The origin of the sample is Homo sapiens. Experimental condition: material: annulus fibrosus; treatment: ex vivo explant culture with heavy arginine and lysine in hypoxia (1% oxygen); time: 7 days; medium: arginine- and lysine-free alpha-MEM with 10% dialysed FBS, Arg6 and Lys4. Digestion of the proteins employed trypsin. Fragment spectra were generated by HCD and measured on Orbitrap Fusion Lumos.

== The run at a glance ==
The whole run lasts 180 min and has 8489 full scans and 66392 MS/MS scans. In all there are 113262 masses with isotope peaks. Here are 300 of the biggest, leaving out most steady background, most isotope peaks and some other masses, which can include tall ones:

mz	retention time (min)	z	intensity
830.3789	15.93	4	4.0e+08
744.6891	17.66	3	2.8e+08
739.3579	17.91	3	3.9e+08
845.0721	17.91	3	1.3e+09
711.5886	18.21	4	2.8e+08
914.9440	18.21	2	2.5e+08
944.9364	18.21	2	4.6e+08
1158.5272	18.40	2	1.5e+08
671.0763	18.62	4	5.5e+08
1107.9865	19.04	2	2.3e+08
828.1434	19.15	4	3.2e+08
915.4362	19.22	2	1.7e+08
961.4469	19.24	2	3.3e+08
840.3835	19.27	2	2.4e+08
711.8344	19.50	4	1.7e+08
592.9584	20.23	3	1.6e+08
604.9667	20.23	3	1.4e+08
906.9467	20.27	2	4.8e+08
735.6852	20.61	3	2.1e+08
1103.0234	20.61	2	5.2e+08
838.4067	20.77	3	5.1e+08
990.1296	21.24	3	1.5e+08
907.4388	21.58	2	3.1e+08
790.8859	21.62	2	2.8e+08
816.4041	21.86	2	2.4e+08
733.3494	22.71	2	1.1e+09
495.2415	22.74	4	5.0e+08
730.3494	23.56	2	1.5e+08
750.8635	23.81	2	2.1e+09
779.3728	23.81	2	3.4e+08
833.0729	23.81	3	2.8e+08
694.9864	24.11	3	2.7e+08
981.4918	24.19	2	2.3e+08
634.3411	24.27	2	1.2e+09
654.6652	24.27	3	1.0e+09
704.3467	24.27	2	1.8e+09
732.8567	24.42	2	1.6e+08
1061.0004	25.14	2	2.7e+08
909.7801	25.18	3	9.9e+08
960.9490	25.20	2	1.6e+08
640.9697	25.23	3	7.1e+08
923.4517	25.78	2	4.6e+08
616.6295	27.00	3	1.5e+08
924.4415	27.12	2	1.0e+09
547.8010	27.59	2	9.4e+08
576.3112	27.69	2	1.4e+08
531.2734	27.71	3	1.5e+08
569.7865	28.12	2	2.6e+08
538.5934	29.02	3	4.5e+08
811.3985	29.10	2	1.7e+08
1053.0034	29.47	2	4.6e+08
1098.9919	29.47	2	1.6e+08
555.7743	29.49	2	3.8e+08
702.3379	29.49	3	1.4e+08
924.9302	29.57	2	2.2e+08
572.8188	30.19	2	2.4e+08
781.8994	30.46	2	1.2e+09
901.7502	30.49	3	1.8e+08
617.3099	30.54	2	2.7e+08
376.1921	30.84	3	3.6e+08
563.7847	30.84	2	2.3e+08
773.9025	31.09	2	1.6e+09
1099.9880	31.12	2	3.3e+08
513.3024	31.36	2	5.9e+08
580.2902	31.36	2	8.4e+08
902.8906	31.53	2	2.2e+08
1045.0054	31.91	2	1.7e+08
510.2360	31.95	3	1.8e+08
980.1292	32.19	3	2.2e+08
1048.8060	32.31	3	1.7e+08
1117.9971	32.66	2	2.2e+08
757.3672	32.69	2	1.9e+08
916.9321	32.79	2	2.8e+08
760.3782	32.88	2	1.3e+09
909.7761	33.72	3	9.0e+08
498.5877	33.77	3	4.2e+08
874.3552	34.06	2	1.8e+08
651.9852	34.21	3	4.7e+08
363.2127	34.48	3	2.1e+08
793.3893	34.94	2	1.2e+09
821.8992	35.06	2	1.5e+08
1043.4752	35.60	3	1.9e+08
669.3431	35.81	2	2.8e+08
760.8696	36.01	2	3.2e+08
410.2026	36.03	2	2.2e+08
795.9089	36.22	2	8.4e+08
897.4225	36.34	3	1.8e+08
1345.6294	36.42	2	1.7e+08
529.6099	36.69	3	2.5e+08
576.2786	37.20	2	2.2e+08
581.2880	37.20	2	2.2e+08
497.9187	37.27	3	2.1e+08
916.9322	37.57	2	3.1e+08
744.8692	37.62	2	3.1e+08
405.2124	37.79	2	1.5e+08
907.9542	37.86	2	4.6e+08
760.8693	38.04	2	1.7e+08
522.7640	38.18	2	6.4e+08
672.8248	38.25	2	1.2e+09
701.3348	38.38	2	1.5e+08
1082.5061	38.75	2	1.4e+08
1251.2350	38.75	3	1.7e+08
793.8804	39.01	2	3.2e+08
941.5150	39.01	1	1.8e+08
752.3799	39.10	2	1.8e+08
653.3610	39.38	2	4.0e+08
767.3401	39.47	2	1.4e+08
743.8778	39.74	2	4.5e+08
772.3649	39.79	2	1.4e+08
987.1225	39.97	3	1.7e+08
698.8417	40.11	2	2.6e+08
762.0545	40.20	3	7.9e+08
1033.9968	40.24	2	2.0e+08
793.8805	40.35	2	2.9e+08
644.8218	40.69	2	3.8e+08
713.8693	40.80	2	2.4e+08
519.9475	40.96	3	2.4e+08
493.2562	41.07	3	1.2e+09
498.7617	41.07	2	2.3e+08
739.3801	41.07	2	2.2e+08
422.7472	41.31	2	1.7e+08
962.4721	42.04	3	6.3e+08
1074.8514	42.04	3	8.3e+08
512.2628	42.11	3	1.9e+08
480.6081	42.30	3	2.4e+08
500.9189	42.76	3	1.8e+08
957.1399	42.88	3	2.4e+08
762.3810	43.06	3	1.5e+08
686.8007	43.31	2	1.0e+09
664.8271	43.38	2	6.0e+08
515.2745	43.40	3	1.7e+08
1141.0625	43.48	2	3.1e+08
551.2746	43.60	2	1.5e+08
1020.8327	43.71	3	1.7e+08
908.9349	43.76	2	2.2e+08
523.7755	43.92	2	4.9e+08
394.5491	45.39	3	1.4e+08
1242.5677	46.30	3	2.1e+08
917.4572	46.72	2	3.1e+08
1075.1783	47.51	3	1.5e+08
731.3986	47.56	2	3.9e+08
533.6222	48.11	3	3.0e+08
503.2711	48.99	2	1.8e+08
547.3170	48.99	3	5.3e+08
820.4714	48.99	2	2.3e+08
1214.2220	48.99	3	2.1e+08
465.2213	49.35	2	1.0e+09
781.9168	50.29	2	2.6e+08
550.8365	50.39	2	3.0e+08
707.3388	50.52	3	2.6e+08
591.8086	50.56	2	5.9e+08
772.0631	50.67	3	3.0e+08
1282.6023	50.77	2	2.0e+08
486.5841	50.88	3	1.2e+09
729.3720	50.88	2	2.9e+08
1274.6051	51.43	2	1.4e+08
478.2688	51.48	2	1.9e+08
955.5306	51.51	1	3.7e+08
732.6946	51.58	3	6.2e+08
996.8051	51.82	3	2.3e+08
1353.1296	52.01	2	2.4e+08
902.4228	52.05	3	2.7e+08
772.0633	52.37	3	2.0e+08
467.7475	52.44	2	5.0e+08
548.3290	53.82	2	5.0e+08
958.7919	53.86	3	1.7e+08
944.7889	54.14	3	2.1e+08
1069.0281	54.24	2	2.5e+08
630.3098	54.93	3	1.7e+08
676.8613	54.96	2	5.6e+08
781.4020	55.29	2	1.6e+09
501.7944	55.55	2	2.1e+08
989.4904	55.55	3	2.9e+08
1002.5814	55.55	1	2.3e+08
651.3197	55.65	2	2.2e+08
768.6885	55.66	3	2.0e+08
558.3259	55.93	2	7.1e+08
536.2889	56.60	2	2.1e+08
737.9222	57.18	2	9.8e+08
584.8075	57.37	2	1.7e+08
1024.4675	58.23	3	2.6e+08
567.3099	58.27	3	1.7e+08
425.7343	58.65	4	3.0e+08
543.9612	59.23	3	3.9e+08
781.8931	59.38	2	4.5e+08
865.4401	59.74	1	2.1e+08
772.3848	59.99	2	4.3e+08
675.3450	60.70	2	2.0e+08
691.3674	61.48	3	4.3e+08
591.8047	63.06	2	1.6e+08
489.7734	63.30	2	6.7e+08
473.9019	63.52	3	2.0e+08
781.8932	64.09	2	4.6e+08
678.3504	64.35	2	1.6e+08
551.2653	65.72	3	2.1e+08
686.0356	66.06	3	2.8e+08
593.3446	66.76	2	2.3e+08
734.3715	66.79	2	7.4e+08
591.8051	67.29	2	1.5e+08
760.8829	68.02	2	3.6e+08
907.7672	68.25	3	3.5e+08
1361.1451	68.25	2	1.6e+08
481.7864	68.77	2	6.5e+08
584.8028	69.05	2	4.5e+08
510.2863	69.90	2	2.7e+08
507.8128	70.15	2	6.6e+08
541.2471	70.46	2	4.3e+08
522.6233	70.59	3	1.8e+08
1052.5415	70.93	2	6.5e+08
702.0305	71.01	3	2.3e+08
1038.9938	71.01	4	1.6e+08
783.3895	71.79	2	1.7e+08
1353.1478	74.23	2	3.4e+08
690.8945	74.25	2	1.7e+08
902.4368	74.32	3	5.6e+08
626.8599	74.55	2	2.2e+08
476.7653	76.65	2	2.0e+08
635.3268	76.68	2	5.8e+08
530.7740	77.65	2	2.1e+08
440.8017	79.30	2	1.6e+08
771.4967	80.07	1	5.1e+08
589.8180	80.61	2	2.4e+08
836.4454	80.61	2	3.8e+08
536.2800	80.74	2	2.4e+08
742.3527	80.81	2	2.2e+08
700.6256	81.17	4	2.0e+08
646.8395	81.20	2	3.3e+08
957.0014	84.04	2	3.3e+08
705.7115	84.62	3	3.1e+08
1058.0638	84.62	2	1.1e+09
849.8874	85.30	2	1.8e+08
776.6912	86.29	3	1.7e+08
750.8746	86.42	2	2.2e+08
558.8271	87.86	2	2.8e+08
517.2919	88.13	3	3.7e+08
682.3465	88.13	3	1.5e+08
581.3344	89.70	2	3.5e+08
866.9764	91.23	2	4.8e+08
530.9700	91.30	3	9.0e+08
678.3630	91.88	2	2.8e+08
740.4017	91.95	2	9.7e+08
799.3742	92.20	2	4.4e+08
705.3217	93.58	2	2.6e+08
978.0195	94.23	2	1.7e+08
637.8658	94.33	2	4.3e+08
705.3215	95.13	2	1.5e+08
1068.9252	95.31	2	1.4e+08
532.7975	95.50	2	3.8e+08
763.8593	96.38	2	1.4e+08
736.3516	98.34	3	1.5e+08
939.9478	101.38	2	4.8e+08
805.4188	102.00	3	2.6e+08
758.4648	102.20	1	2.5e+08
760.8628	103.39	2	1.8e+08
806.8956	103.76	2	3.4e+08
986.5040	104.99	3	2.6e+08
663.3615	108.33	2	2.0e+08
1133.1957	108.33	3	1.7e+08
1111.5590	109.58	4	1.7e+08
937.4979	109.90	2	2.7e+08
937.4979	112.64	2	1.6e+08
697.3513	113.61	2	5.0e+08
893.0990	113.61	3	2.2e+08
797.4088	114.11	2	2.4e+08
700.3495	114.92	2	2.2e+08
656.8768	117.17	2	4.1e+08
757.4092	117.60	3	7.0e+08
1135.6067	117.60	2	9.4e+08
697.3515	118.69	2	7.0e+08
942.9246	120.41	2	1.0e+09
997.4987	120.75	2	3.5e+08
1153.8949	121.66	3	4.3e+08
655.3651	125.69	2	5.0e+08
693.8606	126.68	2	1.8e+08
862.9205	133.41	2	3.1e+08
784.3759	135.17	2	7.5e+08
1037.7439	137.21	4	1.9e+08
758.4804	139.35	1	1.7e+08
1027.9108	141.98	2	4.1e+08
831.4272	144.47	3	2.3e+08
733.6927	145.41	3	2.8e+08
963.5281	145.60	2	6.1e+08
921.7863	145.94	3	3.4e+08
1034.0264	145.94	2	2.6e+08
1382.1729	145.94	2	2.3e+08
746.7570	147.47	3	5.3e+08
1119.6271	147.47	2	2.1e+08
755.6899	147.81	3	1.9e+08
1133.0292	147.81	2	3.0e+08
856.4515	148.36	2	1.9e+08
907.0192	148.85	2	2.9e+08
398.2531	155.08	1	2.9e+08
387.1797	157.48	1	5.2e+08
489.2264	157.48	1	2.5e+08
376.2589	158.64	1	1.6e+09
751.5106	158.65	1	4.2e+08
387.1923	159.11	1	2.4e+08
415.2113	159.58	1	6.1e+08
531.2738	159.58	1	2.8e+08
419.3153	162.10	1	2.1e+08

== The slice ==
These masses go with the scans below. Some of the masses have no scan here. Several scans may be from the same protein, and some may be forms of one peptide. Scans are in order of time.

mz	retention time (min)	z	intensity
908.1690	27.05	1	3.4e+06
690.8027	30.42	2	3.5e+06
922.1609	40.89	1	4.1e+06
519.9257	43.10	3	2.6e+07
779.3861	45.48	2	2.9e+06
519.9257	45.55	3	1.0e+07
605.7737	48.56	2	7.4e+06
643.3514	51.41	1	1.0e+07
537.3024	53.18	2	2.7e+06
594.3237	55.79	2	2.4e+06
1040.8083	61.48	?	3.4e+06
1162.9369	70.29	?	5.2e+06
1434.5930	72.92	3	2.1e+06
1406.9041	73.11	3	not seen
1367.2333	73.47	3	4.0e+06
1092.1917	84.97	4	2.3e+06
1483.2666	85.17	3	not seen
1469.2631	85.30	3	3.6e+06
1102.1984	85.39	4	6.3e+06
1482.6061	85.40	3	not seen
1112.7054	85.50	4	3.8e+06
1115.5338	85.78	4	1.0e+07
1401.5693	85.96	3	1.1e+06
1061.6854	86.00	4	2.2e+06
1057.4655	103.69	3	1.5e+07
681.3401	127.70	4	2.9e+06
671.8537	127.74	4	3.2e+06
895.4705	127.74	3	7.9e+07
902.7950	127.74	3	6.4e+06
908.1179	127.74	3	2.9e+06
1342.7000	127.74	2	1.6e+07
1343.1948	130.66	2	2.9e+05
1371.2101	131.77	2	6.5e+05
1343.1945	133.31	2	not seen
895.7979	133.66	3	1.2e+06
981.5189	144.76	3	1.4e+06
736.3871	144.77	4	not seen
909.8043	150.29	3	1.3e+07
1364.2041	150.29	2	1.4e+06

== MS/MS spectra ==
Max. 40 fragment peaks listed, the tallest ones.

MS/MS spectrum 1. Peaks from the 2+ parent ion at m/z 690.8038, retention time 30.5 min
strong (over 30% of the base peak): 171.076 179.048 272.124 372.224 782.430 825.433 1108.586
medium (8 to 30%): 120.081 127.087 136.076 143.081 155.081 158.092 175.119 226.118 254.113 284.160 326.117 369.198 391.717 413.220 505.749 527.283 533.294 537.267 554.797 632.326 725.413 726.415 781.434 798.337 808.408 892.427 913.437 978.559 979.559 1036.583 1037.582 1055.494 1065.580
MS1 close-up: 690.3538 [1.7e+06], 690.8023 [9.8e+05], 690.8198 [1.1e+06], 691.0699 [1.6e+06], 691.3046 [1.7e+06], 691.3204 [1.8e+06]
Peptide call: LQQHQAGEYFC[+57.0215]
P(correct): 65%
From: Cartilage intermediate layer protein 1 (CILP, O75339), if the peptide is right
Peaks accounted for:
y1	179.048
y2	326.117
b8	892.427
immonium Y	136.076
immonium F	120.081
b9	1055.494

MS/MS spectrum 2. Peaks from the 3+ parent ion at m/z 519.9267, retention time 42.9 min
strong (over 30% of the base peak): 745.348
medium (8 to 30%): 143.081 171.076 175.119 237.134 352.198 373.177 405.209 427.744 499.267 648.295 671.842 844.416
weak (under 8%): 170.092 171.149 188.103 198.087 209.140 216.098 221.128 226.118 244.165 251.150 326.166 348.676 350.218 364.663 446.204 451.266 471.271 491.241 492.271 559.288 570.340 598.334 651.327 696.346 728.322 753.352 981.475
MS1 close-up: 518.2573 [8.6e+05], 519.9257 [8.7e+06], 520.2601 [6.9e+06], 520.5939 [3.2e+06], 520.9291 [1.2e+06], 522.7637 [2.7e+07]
Peptide call: [+57.0215]-GTFTLHVPQDTER
P(correct): 70%
From: Cartilage intermediate layer protein 1 (CILP, O75339), if the peptide is right
Peaks accounted for:
y6	745.348
y6++	373.177
y7	844.416
y3	405.209
int. TLH	352.198
int. FTLH	499.267
y11++	671.842
y5	648.295
y1	175.119
int. HV	237.134
b2	216.098
y8	981.475
b6-H2O++	348.676
y8++	491.241
int. HV-CO	209.140
b2-H2O	198.087
b5-H2O	559.288
int. LH	251.150
b6-H2O	696.346
int. LHV	350.218
int. TLHV	451.266
a2	188.103
int. PQ	226.118
b4-H2O	446.204
y6-NH3	728.322
y6-NH3++	364.663

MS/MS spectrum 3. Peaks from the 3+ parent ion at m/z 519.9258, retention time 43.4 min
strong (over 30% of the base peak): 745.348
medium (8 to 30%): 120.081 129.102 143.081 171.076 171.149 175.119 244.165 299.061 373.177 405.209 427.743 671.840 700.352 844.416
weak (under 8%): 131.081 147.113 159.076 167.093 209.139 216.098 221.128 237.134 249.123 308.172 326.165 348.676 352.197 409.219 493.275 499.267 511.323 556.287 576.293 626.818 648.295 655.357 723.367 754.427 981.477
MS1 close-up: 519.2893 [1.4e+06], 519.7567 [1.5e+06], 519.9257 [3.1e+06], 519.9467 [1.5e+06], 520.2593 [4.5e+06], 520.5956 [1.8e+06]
Peptide call: GTFTLH[+57.0215]VPQDTER
P(correct): 60%
Lower-ranked matches: [+57.0215]-GTFTLHVPQDTER (confidence 5%)
From: Cartilage intermediate layer protein 1 (CILP, O75339), if the peptide is right
Peaks accounted for, taking the likeliest candidate:
y6	745.348
y3	405.209
y7	844.416
y6++	373.177
y1	175.119
immonium F	120.081
y11++	700.352
y10++	626.818
int. TLH[+57.0215]	409.219
int. TF-CO	221.128
b6-H2O++	348.676
a2	131.081
y5	648.295
y9++	576.293
int. FTLH[+57.0215]	556.287
int. LH[+57.0215]	308.172
b2	159.076
int. TF	249.123

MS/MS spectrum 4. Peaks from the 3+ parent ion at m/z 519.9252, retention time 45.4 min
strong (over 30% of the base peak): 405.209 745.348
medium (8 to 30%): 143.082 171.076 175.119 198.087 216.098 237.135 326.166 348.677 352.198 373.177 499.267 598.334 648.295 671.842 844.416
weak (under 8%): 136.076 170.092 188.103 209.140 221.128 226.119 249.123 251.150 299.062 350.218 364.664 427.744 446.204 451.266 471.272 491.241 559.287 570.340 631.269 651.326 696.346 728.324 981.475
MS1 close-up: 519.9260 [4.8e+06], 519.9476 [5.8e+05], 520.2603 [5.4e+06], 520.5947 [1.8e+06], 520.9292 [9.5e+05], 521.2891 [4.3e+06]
Peptide call: [+57.0215]-GTFTLHVPQDTER
P(correct): 70%
From: Cartilage intermediate layer protein 1 (CILP, O75339), if the peptide is right
Peaks accounted for:
y6	745.348
y3	405.209
y6++	373.177
y7	844.416
int. FTLH	499.267
int. TLH	352.198
b2	216.098
int. HV	237.135
y11++	671.842
y1	175.119
y5	648.295
b6-H2O++	348.677
b2-H2O	198.087
y8	981.475
y8++	491.241
int. HV-CO	209.140
int. LH	251.150
int. TF-CO	221.128
b5-H2O	559.287
b6-H2O	696.346
int. LHV	350.218
int. TLHV	451.266
y6-NH3++	364.664
a2	188.103
int. PQ	226.119
y5-NH3	631.269
b4-H2O	446.204
y6-NH3	728.324
int. TF	249.123

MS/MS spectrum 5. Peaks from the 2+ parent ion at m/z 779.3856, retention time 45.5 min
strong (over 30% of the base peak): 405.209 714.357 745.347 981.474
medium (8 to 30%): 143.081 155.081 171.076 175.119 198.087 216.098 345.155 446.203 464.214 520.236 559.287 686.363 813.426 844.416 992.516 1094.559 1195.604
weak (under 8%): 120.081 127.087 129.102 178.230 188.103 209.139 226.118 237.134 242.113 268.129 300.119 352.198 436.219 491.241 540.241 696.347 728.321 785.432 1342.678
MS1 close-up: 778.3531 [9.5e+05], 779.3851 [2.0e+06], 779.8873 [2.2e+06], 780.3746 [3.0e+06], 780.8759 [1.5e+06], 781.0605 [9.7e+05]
Peptide call: [+57.0215]-GTFTLHVPQDTER
P(correct): 75%
From: Cartilage intermediate layer protein 1 (CILP, O75339), if the peptide is right
Peaks accounted for:
y6	745.347
y3	405.209
y8	981.474
b6	714.357
y7	844.416
b4-H2O	446.203
y4	520.236
y1	175.119
b7	813.426
b4	464.214
b5-H2O	559.287
b2	216.098
b2-H2O	198.087
b3-H2O	345.155
y9	1094.559
a6	686.363
y10	1195.604
int. PQ	226.118
immonium F	120.081
int. HV	237.134
y6-NH3	728.321
a4	436.219
y11	1342.678
b6-H2O	696.347
a7	785.432
int. HV-CO	209.139
y8++	491.241
int. TLH	352.198
a2	188.103

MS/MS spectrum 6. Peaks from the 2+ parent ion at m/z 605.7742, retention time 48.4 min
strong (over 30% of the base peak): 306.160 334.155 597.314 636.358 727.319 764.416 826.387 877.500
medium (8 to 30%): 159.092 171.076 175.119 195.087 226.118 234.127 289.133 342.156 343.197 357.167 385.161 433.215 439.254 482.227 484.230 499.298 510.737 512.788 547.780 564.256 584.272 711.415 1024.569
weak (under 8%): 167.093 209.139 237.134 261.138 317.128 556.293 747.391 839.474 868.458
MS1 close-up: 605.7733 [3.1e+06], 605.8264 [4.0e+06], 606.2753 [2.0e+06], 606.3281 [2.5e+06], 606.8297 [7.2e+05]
Peptide call: [+43.0058]-FGHVYMGNSR
P(correct): 85%
From: Cartilage intermediate layer protein 1 (CILP, O75339)
Peaks accounted for:
y6	727.319
y7	826.387
b3	385.161
y5	564.256
y8++	482.227
a3	357.167
y4	433.215
y9++	510.737
y1	175.119
b4	484.230

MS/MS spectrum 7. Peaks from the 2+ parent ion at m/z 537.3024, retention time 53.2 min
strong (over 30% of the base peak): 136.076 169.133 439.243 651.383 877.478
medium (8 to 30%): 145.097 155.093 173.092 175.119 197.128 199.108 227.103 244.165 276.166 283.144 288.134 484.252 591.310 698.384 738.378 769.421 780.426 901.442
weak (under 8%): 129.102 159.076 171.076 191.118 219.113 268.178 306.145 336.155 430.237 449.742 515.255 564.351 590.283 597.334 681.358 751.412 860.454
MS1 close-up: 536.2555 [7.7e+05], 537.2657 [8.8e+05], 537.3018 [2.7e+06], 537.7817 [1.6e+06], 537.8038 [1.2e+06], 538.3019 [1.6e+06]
Peptide call: PVPESYLIR
P(correct): 99%
From: Cartilage intermediate layer protein 1 (CILP, O75339)
Peaks accounted for:
y7	877.478
a2	169.133
y5	651.383
y7++	439.243
immonium Y	136.076
b2	197.128
y6	780.426
y1	175.119
int. PE	227.103
int. PE-CO	199.108
y7-H2O++	430.237
y4	564.351
y7-NH3	860.454
int. PESYL	590.283

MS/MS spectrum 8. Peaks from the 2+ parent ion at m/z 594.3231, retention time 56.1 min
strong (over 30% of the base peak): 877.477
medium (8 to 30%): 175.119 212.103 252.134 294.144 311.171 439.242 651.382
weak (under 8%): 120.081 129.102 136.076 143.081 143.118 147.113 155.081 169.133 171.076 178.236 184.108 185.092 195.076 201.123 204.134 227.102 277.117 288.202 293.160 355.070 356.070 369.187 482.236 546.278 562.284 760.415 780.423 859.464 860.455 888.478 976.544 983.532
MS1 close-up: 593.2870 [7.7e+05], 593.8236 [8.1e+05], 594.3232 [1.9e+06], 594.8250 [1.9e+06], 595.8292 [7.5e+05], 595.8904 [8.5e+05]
Against scan 7, this peptide measures about 114.04 Da heavier. The peaks in common include scan 7's y1, y5, y6, y7 and y7++. Moved by the same mass: scan 7's b2 to 311.171 (b3 here).
Peptide call: NPVPESYLIR
P(correct): 99%
From: Cartilage intermediate layer protein 1 (CILP, O75339)
Peaks accounted for:
y7	877.477
b3-NH3	294.144
b3	311.171
b2	212.103
y7++	439.242
y5	651.382
y1	175.119
b2-NH3	195.076
y8	976.544
immonium Y	136.076
b3-H2O	293.160
y6	780.423
a2	184.108
y7-NH3	860.455
int. PE	227.102
y7-H2O	859.464
y2	288.202

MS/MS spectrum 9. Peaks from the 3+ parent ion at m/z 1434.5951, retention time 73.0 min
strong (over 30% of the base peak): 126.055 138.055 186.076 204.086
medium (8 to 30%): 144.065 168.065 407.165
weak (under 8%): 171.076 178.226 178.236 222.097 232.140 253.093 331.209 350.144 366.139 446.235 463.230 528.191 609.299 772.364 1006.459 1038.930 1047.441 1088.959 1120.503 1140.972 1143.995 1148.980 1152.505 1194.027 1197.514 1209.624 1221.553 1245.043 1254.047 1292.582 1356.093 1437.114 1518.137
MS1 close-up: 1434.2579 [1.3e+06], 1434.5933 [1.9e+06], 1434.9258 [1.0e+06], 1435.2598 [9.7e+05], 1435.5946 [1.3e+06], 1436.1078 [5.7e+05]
Peptide call: LPHDC[+57.0215]FQNATNSFYYDVGR plus an N-glycan near 1997 Da; its composition is open, taking the precursor as the M+1 isotope peak
P(correct): 90%
From: Cartilage intermediate layer protein 1 (CILP, O75339)
Peaks accounted for:
ox HexNAc	204.086
ox HexNAc fragment	138.055
ox HexNAc-H2O	186.076
ox HexNAc-2H2O	168.065
ox HexNAc fragment	144.065
Y1++	1254.047
ox HexHexNAc	366.139
y3	331.209
y17++	1047.441
Y0++	1152.505
int. PHD	350.144
y10	1221.553
y6	772.364
y5	609.299
y4	446.235
y8	1006.459
ox Hex2HexNAc	528.191
y9	1120.503
y2	232.140
y11	1292.582
int. HD	253.093
y17-NH3++	1038.930
b4	463.230

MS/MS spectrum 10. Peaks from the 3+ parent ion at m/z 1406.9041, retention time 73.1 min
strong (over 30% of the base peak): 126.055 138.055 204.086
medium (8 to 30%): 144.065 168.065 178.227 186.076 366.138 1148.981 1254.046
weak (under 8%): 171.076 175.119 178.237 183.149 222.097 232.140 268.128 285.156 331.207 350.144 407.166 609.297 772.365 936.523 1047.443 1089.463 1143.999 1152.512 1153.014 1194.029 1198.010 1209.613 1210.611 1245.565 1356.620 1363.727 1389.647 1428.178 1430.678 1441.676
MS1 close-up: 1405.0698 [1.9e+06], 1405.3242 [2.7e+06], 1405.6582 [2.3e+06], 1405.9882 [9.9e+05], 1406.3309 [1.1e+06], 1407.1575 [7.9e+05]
Peptide call: LPHDC[+57.0215]FQNATNSFYYDVGR, glycosylated (about 1915 Da of glycan, composition uncertain)
P(correct): 90%
From: Cartilage intermediate layer protein 1 (CILP, O75339)
Peaks accounted for:
ox HexNAc	204.086
ox HexNAc fragment	138.055
ox HexNAc-H2O	186.076
ox HexNAc-2H2O	168.065
ox HexHexNAc	366.138
Y1++	1254.046
ox HexNAc fragment	144.065
y3	331.207
Y0++ iso1	1153.014
y17++	1047.443
y2	232.140
Y0++	1152.512
y6	772.365
y1	175.119
int. PHD	350.144
y5	609.297
a2	183.149

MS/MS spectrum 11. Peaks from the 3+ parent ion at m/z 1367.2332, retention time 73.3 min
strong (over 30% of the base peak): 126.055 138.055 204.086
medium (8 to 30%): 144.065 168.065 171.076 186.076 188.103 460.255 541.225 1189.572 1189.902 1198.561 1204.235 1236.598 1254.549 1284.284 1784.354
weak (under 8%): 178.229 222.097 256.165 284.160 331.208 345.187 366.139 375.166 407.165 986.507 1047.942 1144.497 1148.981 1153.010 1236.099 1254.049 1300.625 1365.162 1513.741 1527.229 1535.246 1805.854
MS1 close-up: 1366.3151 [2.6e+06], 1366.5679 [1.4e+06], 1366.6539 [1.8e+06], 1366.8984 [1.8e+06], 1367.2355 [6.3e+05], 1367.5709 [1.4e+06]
Peptide call: no reliable match

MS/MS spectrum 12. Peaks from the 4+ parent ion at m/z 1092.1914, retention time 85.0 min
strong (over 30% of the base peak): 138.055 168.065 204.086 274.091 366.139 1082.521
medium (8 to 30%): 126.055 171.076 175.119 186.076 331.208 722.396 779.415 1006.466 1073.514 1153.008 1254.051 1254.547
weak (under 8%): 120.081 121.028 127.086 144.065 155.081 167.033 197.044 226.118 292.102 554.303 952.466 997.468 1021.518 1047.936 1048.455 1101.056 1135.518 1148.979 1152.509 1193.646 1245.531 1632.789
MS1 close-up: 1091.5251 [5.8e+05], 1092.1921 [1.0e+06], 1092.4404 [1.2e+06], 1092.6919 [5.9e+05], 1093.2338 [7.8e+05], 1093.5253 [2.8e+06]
Peptide call: unassigned

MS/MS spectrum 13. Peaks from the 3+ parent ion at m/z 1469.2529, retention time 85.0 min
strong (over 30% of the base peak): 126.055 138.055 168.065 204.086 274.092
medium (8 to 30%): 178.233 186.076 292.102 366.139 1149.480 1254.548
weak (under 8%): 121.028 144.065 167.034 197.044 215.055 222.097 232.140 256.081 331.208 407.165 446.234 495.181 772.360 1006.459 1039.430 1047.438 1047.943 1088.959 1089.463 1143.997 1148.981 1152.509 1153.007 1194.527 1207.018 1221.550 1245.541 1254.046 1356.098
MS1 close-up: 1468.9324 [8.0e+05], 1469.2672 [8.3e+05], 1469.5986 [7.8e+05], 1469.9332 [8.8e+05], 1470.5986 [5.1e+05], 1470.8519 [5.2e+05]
Peptide call: LPHDC[+57.0215]FQNATNSFYYDVGR with an N-glycan of about 2102 Da, composition not settled
P(correct): 90%
From: Cartilage intermediate layer protein 1 (CILP, O75339)
Peaks accounted for:
ox HexNAc	204.086
ox HexNAc fragment	138.055
ox HexNAc-2H2O	168.065
ox HexNAc-H2O	186.076
ox HexHexNAc	366.139
Y1++ iso1	1254.548
ox HexNAc fragment	144.065
Y0++ iso1	1153.007
y3	331.208
Y1++	1254.046
y17++ iso1	1047.943
y17++	1047.438
Y0++	1152.509
y6	772.360
y2	232.140
y4	446.234
y10	1221.550
y8	1006.459

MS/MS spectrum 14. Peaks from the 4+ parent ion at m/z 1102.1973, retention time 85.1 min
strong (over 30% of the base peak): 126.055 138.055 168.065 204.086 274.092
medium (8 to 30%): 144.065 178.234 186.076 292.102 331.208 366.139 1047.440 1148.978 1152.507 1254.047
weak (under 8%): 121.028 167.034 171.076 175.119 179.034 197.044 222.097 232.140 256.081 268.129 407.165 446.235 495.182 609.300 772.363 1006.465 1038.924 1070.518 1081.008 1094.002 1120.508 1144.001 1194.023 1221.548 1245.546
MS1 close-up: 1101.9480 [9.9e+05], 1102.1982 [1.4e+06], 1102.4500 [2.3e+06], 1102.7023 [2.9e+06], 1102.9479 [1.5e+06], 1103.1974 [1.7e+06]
Peptide call: LPHDC[+57.0215]FQNATNSFYYDVGR carrying about 2102 Da of N-glycan of unsettled composition
P(correct): 90%
From: Cartilage intermediate layer protein 1 (CILP, O75339)
Peaks accounted for:
ox HexNAc	204.086
ox HexNAc fragment	138.055
ox HexNAc-2H2O	168.065
ox HexHexNAc	366.139
ox HexNAc-H2O	186.076
Y1++	1254.047
y17++	1047.440
y3	331.208
ox HexNAc fragment	144.065
Y0++	1152.507
y1	175.119
y6	772.363
y4	446.235
y10	1221.548
y5	609.300
y2	232.140
y9	1120.508
y17-NH3++	1038.924
y8	1006.465

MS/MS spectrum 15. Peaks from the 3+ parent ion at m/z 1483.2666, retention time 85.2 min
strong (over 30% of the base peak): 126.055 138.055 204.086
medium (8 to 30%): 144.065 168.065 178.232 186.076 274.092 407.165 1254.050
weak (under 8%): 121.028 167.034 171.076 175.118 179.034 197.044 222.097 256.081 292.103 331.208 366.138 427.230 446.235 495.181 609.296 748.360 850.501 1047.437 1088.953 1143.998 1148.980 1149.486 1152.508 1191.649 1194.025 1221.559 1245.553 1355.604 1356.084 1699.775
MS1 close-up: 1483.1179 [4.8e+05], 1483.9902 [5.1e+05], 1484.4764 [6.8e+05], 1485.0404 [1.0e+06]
Peptide call: LPHDC[+57.0215]FQNATNSFYYDVGR with an N-glycan of about 2143 Da, composition not settled, taking the precursor as the M+1 isotope peak
P(correct): 90%
From: Cartilage intermediate layer protein 1 (CILP, O75339)
Peaks accounted for:
ox HexNAc	204.086
ox HexNAc fragment	138.055
ox HexNAc-H2O	186.076
ox HexNAc-2H2O	168.065
ox HexNAc fragment	144.065
Y1++	1254.050
ox HexHexNAc	366.138
y17++	1047.437
y3	331.208
Y0++	1152.508
y4	446.235
y10	1221.559
y1	175.118
y5	609.296

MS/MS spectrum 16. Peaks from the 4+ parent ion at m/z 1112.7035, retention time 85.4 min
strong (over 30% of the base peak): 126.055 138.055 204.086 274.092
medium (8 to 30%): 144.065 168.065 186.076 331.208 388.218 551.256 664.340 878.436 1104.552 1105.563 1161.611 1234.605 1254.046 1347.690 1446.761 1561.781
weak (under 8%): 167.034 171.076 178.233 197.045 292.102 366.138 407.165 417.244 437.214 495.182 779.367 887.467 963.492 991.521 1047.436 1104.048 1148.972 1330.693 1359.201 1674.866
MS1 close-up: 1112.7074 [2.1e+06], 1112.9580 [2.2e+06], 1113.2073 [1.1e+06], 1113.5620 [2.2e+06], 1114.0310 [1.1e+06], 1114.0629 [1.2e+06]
Peptide call: no reliable match

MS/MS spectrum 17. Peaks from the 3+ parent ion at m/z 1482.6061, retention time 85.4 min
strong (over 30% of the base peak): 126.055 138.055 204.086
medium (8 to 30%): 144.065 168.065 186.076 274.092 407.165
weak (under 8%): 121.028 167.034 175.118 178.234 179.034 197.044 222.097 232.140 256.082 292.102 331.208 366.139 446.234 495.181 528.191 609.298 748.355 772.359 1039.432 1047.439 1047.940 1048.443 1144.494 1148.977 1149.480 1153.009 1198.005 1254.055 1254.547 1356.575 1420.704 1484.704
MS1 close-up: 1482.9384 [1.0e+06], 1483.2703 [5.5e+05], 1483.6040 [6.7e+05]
Peptide call: unknown

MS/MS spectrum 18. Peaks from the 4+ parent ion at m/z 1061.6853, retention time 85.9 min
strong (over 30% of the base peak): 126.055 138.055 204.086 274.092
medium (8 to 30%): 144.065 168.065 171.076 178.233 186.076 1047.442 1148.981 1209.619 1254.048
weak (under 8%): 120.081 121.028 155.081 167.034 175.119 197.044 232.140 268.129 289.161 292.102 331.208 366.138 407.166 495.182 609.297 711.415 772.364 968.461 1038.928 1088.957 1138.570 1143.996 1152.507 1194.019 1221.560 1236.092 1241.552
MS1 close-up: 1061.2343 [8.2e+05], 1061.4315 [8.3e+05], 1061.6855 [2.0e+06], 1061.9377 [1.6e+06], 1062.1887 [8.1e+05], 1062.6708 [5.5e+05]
Peptide call: LPHDC[+57.0215]FQNATNSFYYDVGR plus an N-glycan near 1940 Da; its composition is open
P(correct): 90%
From: Cartilage intermediate layer protein 1 (CILP, O75339)
Peaks accounted for:
ox HexNAc	204.086
ox HexNAc fragment	138.055
ox HexNAc-H2O	186.076
ox HexNAc-2H2O	168.065
Y1++	1254.048
ox HexNAc fragment	144.065
y17++	1047.442
y3	331.208
Y0++	1152.507
y1	175.119
ox HexHexNAc	366.138
y10	1221.560
y6	772.364
immonium F	120.081
y5	609.297
y17-NH3++	1038.928
y2	232.140

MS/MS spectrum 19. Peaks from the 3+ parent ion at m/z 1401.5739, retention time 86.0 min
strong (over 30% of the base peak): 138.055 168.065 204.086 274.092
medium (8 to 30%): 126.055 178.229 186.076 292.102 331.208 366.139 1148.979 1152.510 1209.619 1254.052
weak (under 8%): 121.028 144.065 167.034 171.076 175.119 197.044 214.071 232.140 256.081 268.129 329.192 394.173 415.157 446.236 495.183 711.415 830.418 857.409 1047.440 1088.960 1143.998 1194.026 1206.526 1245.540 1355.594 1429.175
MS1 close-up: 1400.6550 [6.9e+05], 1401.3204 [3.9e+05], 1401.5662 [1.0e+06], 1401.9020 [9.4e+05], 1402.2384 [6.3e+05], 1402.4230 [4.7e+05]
Peptide call: LPHDC[+57.0215]FQNATNSFYYDVGR carrying about 1899 Da of N-glycan of unsettled composition
P(correct): 90%
From: Cartilage intermediate layer protein 1 (CILP, O75339)
Peaks accounted for:
ox HexNAc	204.086
ox HexNAc fragment	138.055
ox HexNAc-2H2O	168.065
ox HexNAc-H2O	186.076
ox HexHexNAc	366.139
Y1++	1254.052
y3	331.208
Y0++	1152.510
y17++	1047.440
ox HexNAc fragment	144.065
y2	232.140
y1	175.119
y4	446.236
Y2++	1355.594

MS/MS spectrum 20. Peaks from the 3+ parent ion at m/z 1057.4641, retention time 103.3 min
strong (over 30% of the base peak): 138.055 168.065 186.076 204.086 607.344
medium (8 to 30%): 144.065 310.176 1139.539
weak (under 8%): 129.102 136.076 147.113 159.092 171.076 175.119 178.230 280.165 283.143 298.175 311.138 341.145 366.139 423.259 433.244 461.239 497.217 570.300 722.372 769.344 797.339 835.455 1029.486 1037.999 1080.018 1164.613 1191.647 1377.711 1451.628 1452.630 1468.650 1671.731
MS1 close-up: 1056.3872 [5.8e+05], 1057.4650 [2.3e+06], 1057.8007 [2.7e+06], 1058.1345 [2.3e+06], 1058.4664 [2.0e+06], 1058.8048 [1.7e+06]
Peptide call: YFWYHN[+1095.3966]DTLLDPSLYK
P(correct): 90%
From: Cartilage intermediate layer protein 1 (CILP, O75339)
Peaks accounted for:
ox HexNAc fragment	138.055
ox HexNAc	204.086
y5	607.344
ox HexNAc-2H2O	168.065
ox HexNAc-H2O	186.076
ox HexNAc fragment	144.065
y2	310.176
Y1++	1139.539
b11	1468.650
Y0++	1037.999
immonium W	159.092
y6	722.372
immonium Y	136.076
ox HexHexNAc	366.139
b5	797.339
b3	497.217
b2	311.138
int. PSL	298.175
a2	283.143
y10	1164.613
y7	835.455
y1-H2O	129.102
b11-NH3 iso1	1452.630
a5	769.344
b11-NH3	1451.628
int. PSLY	461.239
y1	147.113
y3	423.259
int. PSL-H2O	280.165

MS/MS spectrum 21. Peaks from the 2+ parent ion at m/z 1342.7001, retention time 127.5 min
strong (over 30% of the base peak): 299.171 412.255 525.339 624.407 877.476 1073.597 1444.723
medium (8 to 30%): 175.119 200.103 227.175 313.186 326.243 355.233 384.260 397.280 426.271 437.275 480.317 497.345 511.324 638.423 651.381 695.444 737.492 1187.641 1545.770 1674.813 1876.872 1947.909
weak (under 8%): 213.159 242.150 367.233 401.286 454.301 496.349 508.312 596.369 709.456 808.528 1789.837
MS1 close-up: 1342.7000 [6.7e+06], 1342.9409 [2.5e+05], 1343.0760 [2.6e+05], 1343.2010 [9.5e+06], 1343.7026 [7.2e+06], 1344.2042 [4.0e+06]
Against scan 8, this peptide measures about 1496.75 Da heavier. Shared peaks include that scan's y1, y5 and y7.
Peptide call: VAQLIVIASDETPC[+57.0215]NPVPESYLIR
P(correct): 99%
From: Cartilage intermediate layer protein 1 (CILP, O75339)
Peaks accounted for:
y7	877.476
y12	1444.723
b4	412.255
b5	525.339
b3	299.171
b6	624.407
y9	1073.597
y5	651.381
int. AQL	313.186
int. AQLI	426.271
int. LIV	326.243
y1	175.119
y13	1545.770
a5	497.345
y16	1876.872
y17	1947.909
b7	737.492
y3-NH3	384.260
int. IVIA	397.280
y14	1674.813
int. AQ	200.103
int. LI	227.175
y10	1187.641
int. QLI	355.233
b8	808.528
b5-NH3	508.312
y3	401.286
int. QLIV	454.301
y15	1789.837
int. IV	213.159
int. QL	242.150

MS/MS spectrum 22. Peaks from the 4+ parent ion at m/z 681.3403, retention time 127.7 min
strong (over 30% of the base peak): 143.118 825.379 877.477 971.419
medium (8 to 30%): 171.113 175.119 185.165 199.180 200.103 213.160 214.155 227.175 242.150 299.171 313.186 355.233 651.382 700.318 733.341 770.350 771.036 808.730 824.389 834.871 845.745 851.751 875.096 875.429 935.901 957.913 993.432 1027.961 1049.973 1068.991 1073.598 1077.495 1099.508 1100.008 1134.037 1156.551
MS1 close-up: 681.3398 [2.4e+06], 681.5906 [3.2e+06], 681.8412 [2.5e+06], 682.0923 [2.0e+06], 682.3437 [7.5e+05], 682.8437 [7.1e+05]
Peptide call: VAQLIVIASDETPC[+57.0215]NPVPESYLIR with a calcium ion in place of two protons (+37.947 Da) (unlocalised)
P(correct): 40%
From: Cartilage intermediate layer protein 1 (CILP, O75339), if the peptide is right
Peaks accounted for:
y7	877.477
a2	143.118
b3	299.171
b2	171.113
y19++ iso1	1100.008
y17++	993.432
y18++	1049.973
int. AQL	313.186
y19++	1099.508
y5	651.382
y1	175.119
y16++	957.913
y9	1073.598
int. QLI	355.233

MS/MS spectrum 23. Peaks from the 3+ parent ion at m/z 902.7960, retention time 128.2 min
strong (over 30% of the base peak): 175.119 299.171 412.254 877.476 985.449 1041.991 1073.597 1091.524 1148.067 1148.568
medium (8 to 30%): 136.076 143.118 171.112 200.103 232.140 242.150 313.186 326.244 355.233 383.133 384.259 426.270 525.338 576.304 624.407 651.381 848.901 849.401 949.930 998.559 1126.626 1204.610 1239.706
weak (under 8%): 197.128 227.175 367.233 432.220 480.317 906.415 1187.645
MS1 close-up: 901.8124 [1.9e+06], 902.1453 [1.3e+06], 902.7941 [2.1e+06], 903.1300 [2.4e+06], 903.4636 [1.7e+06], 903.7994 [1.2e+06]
Relative to scan 21, the neutral mass is about 21.98 Da heavier. The peaks in common include that scan's b4, b5, b6, y1, y5, y7, y9 and y10.
Peptide call: VAQLIVIASDETPC[+57.0215]NPVPESYLIR and a sodium ion in place of a proton (+21.982 Da), position not fixed by the fragments
P(correct): 90%
From: Cartilage intermediate layer protein 1 (CILP, O75339)
Peaks accounted for:
y7	877.476
y19++	1091.524
b3	299.171
y20++ iso1	1148.568
y18++	1041.991
y20++	1148.067
b4	412.254
y17++	985.449
y1	175.119
y9	1073.597
y16++	949.930
y21++	1204.610
y5	651.381
b5	525.338
int. AQL	313.186
b2	171.112
int. AQ	200.103
y3-NH3	384.259
int. QL	242.150
b6	624.407
int. AQLI	426.270
a2	143.118
int. LIV	326.244
immonium Y	136.076
int. QLI	355.233
int. LI	227.175
y10	1187.645
y15++	906.415
int. PV	197.128

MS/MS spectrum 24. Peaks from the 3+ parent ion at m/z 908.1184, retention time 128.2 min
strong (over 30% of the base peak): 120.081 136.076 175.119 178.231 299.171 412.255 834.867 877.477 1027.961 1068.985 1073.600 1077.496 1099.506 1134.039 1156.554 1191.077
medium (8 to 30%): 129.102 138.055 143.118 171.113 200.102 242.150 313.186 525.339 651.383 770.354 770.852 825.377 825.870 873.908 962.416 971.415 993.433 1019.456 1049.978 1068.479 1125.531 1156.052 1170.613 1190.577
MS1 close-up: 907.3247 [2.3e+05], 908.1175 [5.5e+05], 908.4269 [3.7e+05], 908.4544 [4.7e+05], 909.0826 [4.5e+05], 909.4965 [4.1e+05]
Peptide call: VAQLIVIASDETPC[+57.0215]NPVPESYLIR with a calcium ion in place of two protons (+37.947 Da); the site is not settled
P(correct): 40%
From: Cartilage intermediate layer protein 1 (CILP, O75339), if the peptide is right
Peaks accounted for:
b3	299.171
y7	877.477
y1	175.119
b4	412.255
y19++	1099.506
y9	1073.600
immonium Y	136.076
y20++ iso1	1156.554
b2	171.113
int. AQL	313.186
a2	143.118
y10-NH3	1170.613
y18++	1049.978
int. QL	242.150
b5	525.339
int. AQ	200.102
y5	651.383
y20++	1156.052
y17++	993.433

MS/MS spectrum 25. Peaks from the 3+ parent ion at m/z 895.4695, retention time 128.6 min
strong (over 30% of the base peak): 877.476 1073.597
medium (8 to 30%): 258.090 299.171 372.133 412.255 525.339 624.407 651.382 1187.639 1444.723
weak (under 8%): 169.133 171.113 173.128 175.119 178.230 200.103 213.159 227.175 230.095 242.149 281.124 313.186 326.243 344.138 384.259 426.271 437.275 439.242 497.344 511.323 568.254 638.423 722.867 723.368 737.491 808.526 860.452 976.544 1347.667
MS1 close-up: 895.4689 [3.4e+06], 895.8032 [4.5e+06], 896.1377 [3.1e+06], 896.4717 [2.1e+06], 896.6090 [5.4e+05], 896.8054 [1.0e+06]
The same neutral mass as scan 21, in a different charge state. Shared peaks include scan 21's b7, b8, y1, y5, y7, y9, y10 and y12.
Peptide call: VAQLIVIASDETPC[+57.0215]NPVPESYLIR
P(correct): 99%
From: Cartilage intermediate layer protein 1 (CILP, O75339)
Peaks accounted for:
y7	877.476
y9	1073.597
b3	299.171
b4	412.255
int. PC[+57.0215]N	372.133
b5	525.339
y12	1444.723
b6	624.407
y10	1187.639
y5	651.382
int. PC[+57.0215]	258.090
y1	175.119
int. AQL	313.186
y8	976.544
y7++	439.242
int. PC[+57.0215]-CO	230.095
int. LIV	326.243
a5	497.344
int. AQLI	426.271
y12++ iso1	723.368
y3-NH3	384.259
y12++	722.867
int. IV	213.159
int. LI	227.175
b7	737.491
int. AQ	200.103
b2	171.113
int. QL	242.149
y11	1347.667
int. PC[+57.0215]NPV	568.254
b8	808.526
y7-NH3	860.452

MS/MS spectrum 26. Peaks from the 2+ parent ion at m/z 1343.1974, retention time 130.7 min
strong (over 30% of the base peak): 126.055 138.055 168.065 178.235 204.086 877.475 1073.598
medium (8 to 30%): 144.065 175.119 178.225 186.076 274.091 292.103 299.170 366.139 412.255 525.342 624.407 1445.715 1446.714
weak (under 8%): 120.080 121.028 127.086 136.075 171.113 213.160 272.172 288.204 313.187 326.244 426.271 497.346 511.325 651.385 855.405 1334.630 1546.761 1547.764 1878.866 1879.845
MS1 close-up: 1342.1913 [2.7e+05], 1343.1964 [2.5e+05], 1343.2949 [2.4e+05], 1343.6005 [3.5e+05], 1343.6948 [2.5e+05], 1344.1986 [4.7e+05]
Against scan 25, this peptide measures about 0.99 Da heavier. Shared peaks include that scan's b3, b4, b5, b6, y1, y5, y7 and y9. Shifted by that mass: scan 25's y12 to 1445.715.
Peptide call: VAQLIVIASDETPC[+57.0215]N[+0.9840]PVPESYLIR
P(correct): 95%
From: Cartilage intermediate layer protein 1 (CILP, O75339)
Peaks accounted for:
y9	1073.598
y7	877.475
y12 iso1	1446.714
b3	299.170
b4	412.255
y12	1445.715
y1	175.119
b6	624.407
b5	525.342
int. LIV	326.244
int. AQL	313.187
y5	651.385
immonium Y	136.075
y13 iso1	1547.764
int. AQLI	426.271
a5	497.346
y2	288.204
b2	171.113
y13	1546.761

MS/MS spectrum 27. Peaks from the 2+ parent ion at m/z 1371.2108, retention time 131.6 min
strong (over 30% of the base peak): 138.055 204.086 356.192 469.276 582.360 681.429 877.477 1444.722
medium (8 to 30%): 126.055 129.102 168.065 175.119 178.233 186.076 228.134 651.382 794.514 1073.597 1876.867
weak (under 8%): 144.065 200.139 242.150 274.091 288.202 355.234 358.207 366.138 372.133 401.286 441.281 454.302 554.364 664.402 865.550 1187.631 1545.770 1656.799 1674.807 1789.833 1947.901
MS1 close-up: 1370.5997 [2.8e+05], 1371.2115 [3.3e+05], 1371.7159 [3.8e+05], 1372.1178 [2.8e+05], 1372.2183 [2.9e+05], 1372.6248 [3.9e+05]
Against scan 25, the neutral mass is about 57.02 Da heavier. Recurring here: that scan's y1, y5, y7, y9, y10 and y12. Shifted by that mass: that scan's b2 to 228.134, b3 to 356.192, b4 to 469.276, b5 to 582.360, b6 to 681.429.
Peptide call: [+57.0215]-VAQLIVIASDETPC[+57.0215]NPVPESYLIR
P(correct): 75%
From: Cartilage intermediate layer protein 1 (CILP, O75339), if the peptide is right
Peaks accounted for:
b4	469.276
b5	582.360
y7	877.477
b3	356.192
y12	1444.722
b6	681.429
y9	1073.597
b2	228.134
a1	129.102
b7	794.514
y1	175.119
y5	651.382
y16	1876.867
int. QLI	355.234
y13	1545.770
a5	554.364
y10	1187.631
y14	1674.807
a2	200.139
int. QL	242.150
y17	1947.901
a4	441.281
b8	865.550
y15	1789.833
y3	401.286
int. QLIV	454.302
y2	288.202
int. PC[+57.0215]N	372.133
y14-H2O	1656.799
b6-NH3	664.402

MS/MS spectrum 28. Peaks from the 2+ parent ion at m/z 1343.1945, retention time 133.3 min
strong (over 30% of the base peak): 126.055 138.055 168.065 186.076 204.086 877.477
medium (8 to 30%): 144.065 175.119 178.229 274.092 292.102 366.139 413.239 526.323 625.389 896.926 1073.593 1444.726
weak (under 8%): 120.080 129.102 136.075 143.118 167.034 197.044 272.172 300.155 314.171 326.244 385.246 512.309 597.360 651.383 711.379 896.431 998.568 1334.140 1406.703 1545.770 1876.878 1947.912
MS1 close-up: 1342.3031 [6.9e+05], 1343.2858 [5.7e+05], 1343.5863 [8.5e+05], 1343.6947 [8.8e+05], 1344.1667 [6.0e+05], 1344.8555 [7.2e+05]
The same precursor as scan 26, but 3 min later. A modification may sit on another residue here, which would move the fragments between the two sites. Shared peaks include scan 26's y1, y5, y7 and y9.
Peptide call: VAQ[+0.9840]LIVIASDETPC[+57.0215]NPVPESYLIR
P(correct): 95%
From: Cartilage intermediate layer protein 1 (CILP, O75339)
Peaks accounted for:
y7	877.477
y12	1444.726
b5	526.323
y1	175.119
b6	625.389
y9	1073.593
b4	413.239
b3	300.155
y5	651.383
immonium Y	136.075
int. AQ[+0.9840]L	314.171
y17	1947.912
y13	1545.770
a2	143.118
a4	385.246
y16	1876.878
int. LIV	326.244

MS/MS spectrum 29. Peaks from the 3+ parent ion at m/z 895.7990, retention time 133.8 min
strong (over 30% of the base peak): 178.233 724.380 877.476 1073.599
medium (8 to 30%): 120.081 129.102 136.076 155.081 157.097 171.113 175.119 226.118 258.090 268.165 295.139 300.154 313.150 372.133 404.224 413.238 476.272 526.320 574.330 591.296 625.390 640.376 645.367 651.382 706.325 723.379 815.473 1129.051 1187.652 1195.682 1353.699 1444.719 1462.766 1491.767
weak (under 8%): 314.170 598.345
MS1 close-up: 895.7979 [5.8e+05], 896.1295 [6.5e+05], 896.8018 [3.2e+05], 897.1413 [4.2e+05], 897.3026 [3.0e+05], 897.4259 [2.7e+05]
Same neutral mass as scan 28, at another charge. Recurring here: that scan's b4, b5, b6, y1, y5, y7, y9 and y12.
Peptide call: VAQ[+0.9840]LIVIASDETPC[+57.0215]NPVPESYLIR
P(correct): 90%
From: Cartilage intermediate layer protein 1 (CILP, O75339)
Peaks accounted for:
y7	877.476
y9	1073.599
y1	175.119
b4	413.238
int. PC[+57.0215]N	372.133
immonium Y	136.076
y12	1444.719
b5	526.320
b3	300.154
y5	651.382
b6	625.390
b2	171.113
y10	1187.652
int. AQ[+0.9840]L	314.170

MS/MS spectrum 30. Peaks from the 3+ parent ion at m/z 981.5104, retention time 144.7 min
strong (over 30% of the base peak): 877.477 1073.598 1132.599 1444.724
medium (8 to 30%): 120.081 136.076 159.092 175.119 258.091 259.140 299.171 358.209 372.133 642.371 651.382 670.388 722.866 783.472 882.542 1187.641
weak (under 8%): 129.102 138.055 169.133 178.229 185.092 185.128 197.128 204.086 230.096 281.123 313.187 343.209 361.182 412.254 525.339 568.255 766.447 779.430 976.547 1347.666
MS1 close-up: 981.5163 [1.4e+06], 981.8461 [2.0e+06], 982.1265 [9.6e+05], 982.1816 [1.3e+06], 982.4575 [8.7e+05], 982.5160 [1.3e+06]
Compared with scan 25, the neutral mass is about 258.12 Da heavier. Recurring here: that scan's y5, y7, y8, y9, y10, y11, y12 and y12++. Shifted by that mass: that scan's b4 to 670.388 (b6 here), b5 to 783.472 (b7 here), b6 to 882.542 (b8 here).
Peptide call: [+43.0058]-SKVAQLIVIASDETPC[+57.0215]NPVPESYLIR
P(correct): 85%
From: Cartilage intermediate layer protein 1 (CILP, O75339)
Peaks accounted for:
y7	877.477
y9	1073.598
y12	1444.724
y1	175.119
int. PC[+57.0215]N	372.133
y10	1187.641
y5	651.382
b2	259.140
int. PC[+57.0215]	258.091
b6	670.388
b3	358.209
b8	882.542
y12++	722.866
immonium Y	136.076
b7	783.472
int. VAQ	299.171
int. IA	185.128
y8	976.547
int. PC[+57.0215]-CO	230.096
int. PC[+57.0215]NPV	568.255
int. AQL	313.187
y11	1347.666
b7-NH3	766.447
int. VAQL	412.254
int. PV-CO	169.133
int. PV	197.128

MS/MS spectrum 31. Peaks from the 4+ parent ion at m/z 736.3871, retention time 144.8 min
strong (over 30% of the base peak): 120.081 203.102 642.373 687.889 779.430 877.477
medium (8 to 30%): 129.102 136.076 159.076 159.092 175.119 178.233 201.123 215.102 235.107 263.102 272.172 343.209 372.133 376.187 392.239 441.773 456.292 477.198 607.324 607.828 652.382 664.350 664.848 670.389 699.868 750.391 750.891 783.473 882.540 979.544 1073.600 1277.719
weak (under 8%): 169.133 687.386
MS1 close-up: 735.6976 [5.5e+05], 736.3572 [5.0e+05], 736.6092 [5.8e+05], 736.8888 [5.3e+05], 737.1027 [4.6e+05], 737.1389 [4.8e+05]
Peptide call: [+43.0058]-SKVAQLIVIASDETPC[+57.0215]NPVPESYLIR
P(correct): 30%
From: Cartilage intermediate layer protein 1 (CILP, O75339), if the peptide is right
Peaks accounted for:
y7	877.477
immonium Y	136.076
y9	1073.600
y1	175.119
int. PC[+57.0215]N	372.133
int. PESY	477.198
b6	670.389
b7	783.473
b8++	441.773
b8	882.540
b6-H2O	652.382
b7++	392.239

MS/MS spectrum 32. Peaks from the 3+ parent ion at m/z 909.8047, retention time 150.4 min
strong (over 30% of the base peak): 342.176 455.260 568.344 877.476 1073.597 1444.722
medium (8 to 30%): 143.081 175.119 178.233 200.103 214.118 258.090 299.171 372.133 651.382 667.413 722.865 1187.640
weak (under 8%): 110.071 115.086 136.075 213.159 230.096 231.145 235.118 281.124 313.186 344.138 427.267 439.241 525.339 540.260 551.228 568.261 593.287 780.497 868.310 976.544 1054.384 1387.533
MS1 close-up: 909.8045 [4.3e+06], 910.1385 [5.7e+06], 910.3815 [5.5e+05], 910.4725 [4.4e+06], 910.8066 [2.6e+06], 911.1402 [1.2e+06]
Against scan 25, the neutral mass is about 43.01 Da heavier. Recurring here: that scan's y5, y7, y7++, y8, y9, y10, y12 and y12++. Moved by the same mass: scan 25's b2 to 214.118, b3 to 342.176, b4 to 455.260, b5 to 568.344, b6 to 667.413.
Peptide call: [+43.0058]-VAQLIVIASDETPC[+57.0215]NPVPESYLIR
P(correct): 90%
From: Cartilage intermediate layer protein 1 (CILP, O75339)
Peaks accounted for:
y7	877.476
b4	455.260
y9	1073.597
b3	342.176
b5	568.344
y12	1444.722
int. PC[+57.0215]N	372.133
b6	667.413
y10	1187.640
b1	143.081
b2	214.118
y5	651.382
int. PC[+57.0215]	258.090
int. AQ	200.103
y1	175.119
y12++	722.865
int. AQL	313.186
y8	976.544
y7++	439.241
int. PC[+57.0215]-CO	230.096
b7	780.497
int. IV	213.159
a1	115.086
immonium Y	136.075
a4	427.267

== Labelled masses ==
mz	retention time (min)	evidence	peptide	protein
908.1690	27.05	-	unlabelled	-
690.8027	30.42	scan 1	LQQHQAGEYFC[+57.0215] (uncertain)	CILP, if the peptide is right
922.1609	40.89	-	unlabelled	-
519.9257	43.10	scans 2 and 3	[+57.0215]-GTFTLHVPQDTER (uncertain)	CILP, if the peptide is right
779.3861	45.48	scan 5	[+57.0215]-GTFTLHVPQDTER (uncertain)	CILP, if the peptide is right
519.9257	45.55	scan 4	[+57.0215]-GTFTLHVPQDTER (uncertain)	CILP, if the peptide is right
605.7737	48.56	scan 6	[+43.0058]-FGHVYMGNSR	CILP
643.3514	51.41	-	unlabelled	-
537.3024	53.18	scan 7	PVPESYLIR	CILP
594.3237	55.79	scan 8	NPVPESYLIR	CILP
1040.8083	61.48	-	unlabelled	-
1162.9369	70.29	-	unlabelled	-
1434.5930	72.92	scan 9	LPHDC[+57.0215]FQNATNSFYYDVGR carrying about 1997 Da of N-glycan of unsettled composition, taking the precursor as the M+1 isotope peak	CILP
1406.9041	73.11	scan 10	LPHDC[+57.0215]FQNATNSFYYDVGR plus an N-glycan near 1915 Da; its composition is open	CILP
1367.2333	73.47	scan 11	unlabelled	-
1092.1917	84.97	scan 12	unlabelled	-
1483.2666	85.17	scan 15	LPHDC[+57.0215]FQNATNSFYYDVGR with an N-glycan of about 2143 Da, composition not settled, taking the precursor as the M+1 isotope peak	CILP
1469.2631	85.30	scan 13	LPHDC[+57.0215]FQNATNSFYYDVGR, glycosylated (about 2102 Da of glycan, composition uncertain)	CILP
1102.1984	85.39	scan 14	LPHDC[+57.0215]FQNATNSFYYDVGR with an N-glycan of about 2102 Da, composition not settled	CILP
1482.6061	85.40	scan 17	unlabelled	-
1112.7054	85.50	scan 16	unlabelled	-
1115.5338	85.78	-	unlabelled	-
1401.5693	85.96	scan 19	LPHDC[+57.0215]FQNATNSFYYDVGR, glycosylated (about 1899 Da of glycan, composition uncertain)	CILP
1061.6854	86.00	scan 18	LPHDC[+57.0215]FQNATNSFYYDVGR carrying about 1940 Da of N-glycan of unsettled composition	CILP
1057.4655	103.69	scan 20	YFWYHN[+1095.3966]DTLLDPSLYK	CILP
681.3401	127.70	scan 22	VAQLIVIASDETPC[+57.0215]NPVPESYLIR, carrying a calcium ion in place of two protons (+37.947 Da) at an undetermined site (only a guess)	CILP, if the peptide is right
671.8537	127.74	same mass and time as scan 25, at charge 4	VAQLIVIASDETPC[+57.0215]NPVPESYLIR	CILP
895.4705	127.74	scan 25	VAQLIVIASDETPC[+57.0215]NPVPESYLIR	CILP
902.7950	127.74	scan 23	VAQLIVIASDETPC[+57.0215]NPVPESYLIR with a sodium ion in place of a proton (+21.982 Da); the site is not settled	CILP
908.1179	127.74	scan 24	VAQLIVIASDETPC[+57.0215]NPVPESYLIR, carrying a calcium ion in place of two protons (+37.947 Da) at an undetermined site (only a guess)	CILP, if the peptide is right
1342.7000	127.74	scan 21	VAQLIVIASDETPC[+57.0215]NPVPESYLIR	CILP
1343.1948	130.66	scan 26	VAQLIVIASDETPC[+57.0215]N[+0.9840]PVPESYLIR	CILP
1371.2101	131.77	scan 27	[+57.0215]-VAQLIVIASDETPC[+57.0215]NPVPESYLIR (uncertain)	CILP, if the peptide is right
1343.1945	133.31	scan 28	VAQ[+0.9840]LIVIASDETPC[+57.0215]NPVPESYLIR	CILP
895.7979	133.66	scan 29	VAQ[+0.9840]LIVIASDETPC[+57.0215]NPVPESYLIR	CILP
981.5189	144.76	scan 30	[+43.0058]-SKVAQLIVIASDETPC[+57.0215]NPVPESYLIR	CILP
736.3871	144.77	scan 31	[+43.0058]-SKVAQLIVIASDETPC[+57.0215]NPVPESYLIR (only a guess)	CILP, if the peptide is right
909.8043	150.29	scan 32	[+43.0058]-VAQLIVIASDETPC[+57.0215]NPVPESYLIR	CILP
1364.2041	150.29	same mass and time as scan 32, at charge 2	[+43.0058]-VAQLIVIASDETPC[+57.0215]NPVPESYLIR	CILP

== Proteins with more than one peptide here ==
- Scans 6, 7, 8, 9, 10, 13, 14, 15, 18, 19, 20, 21, 23, 25, 26, 28, 29, 30 and 32: 7 peptides of Cartilage intermediate layer protein 1 (CILP, O75339). These scans cover residues 341-356, 387-431 and 507-516 of its 1184 residues. Scans 1, 2, 3, 4, 5, 22, 24, 27 and 31 may belong here too.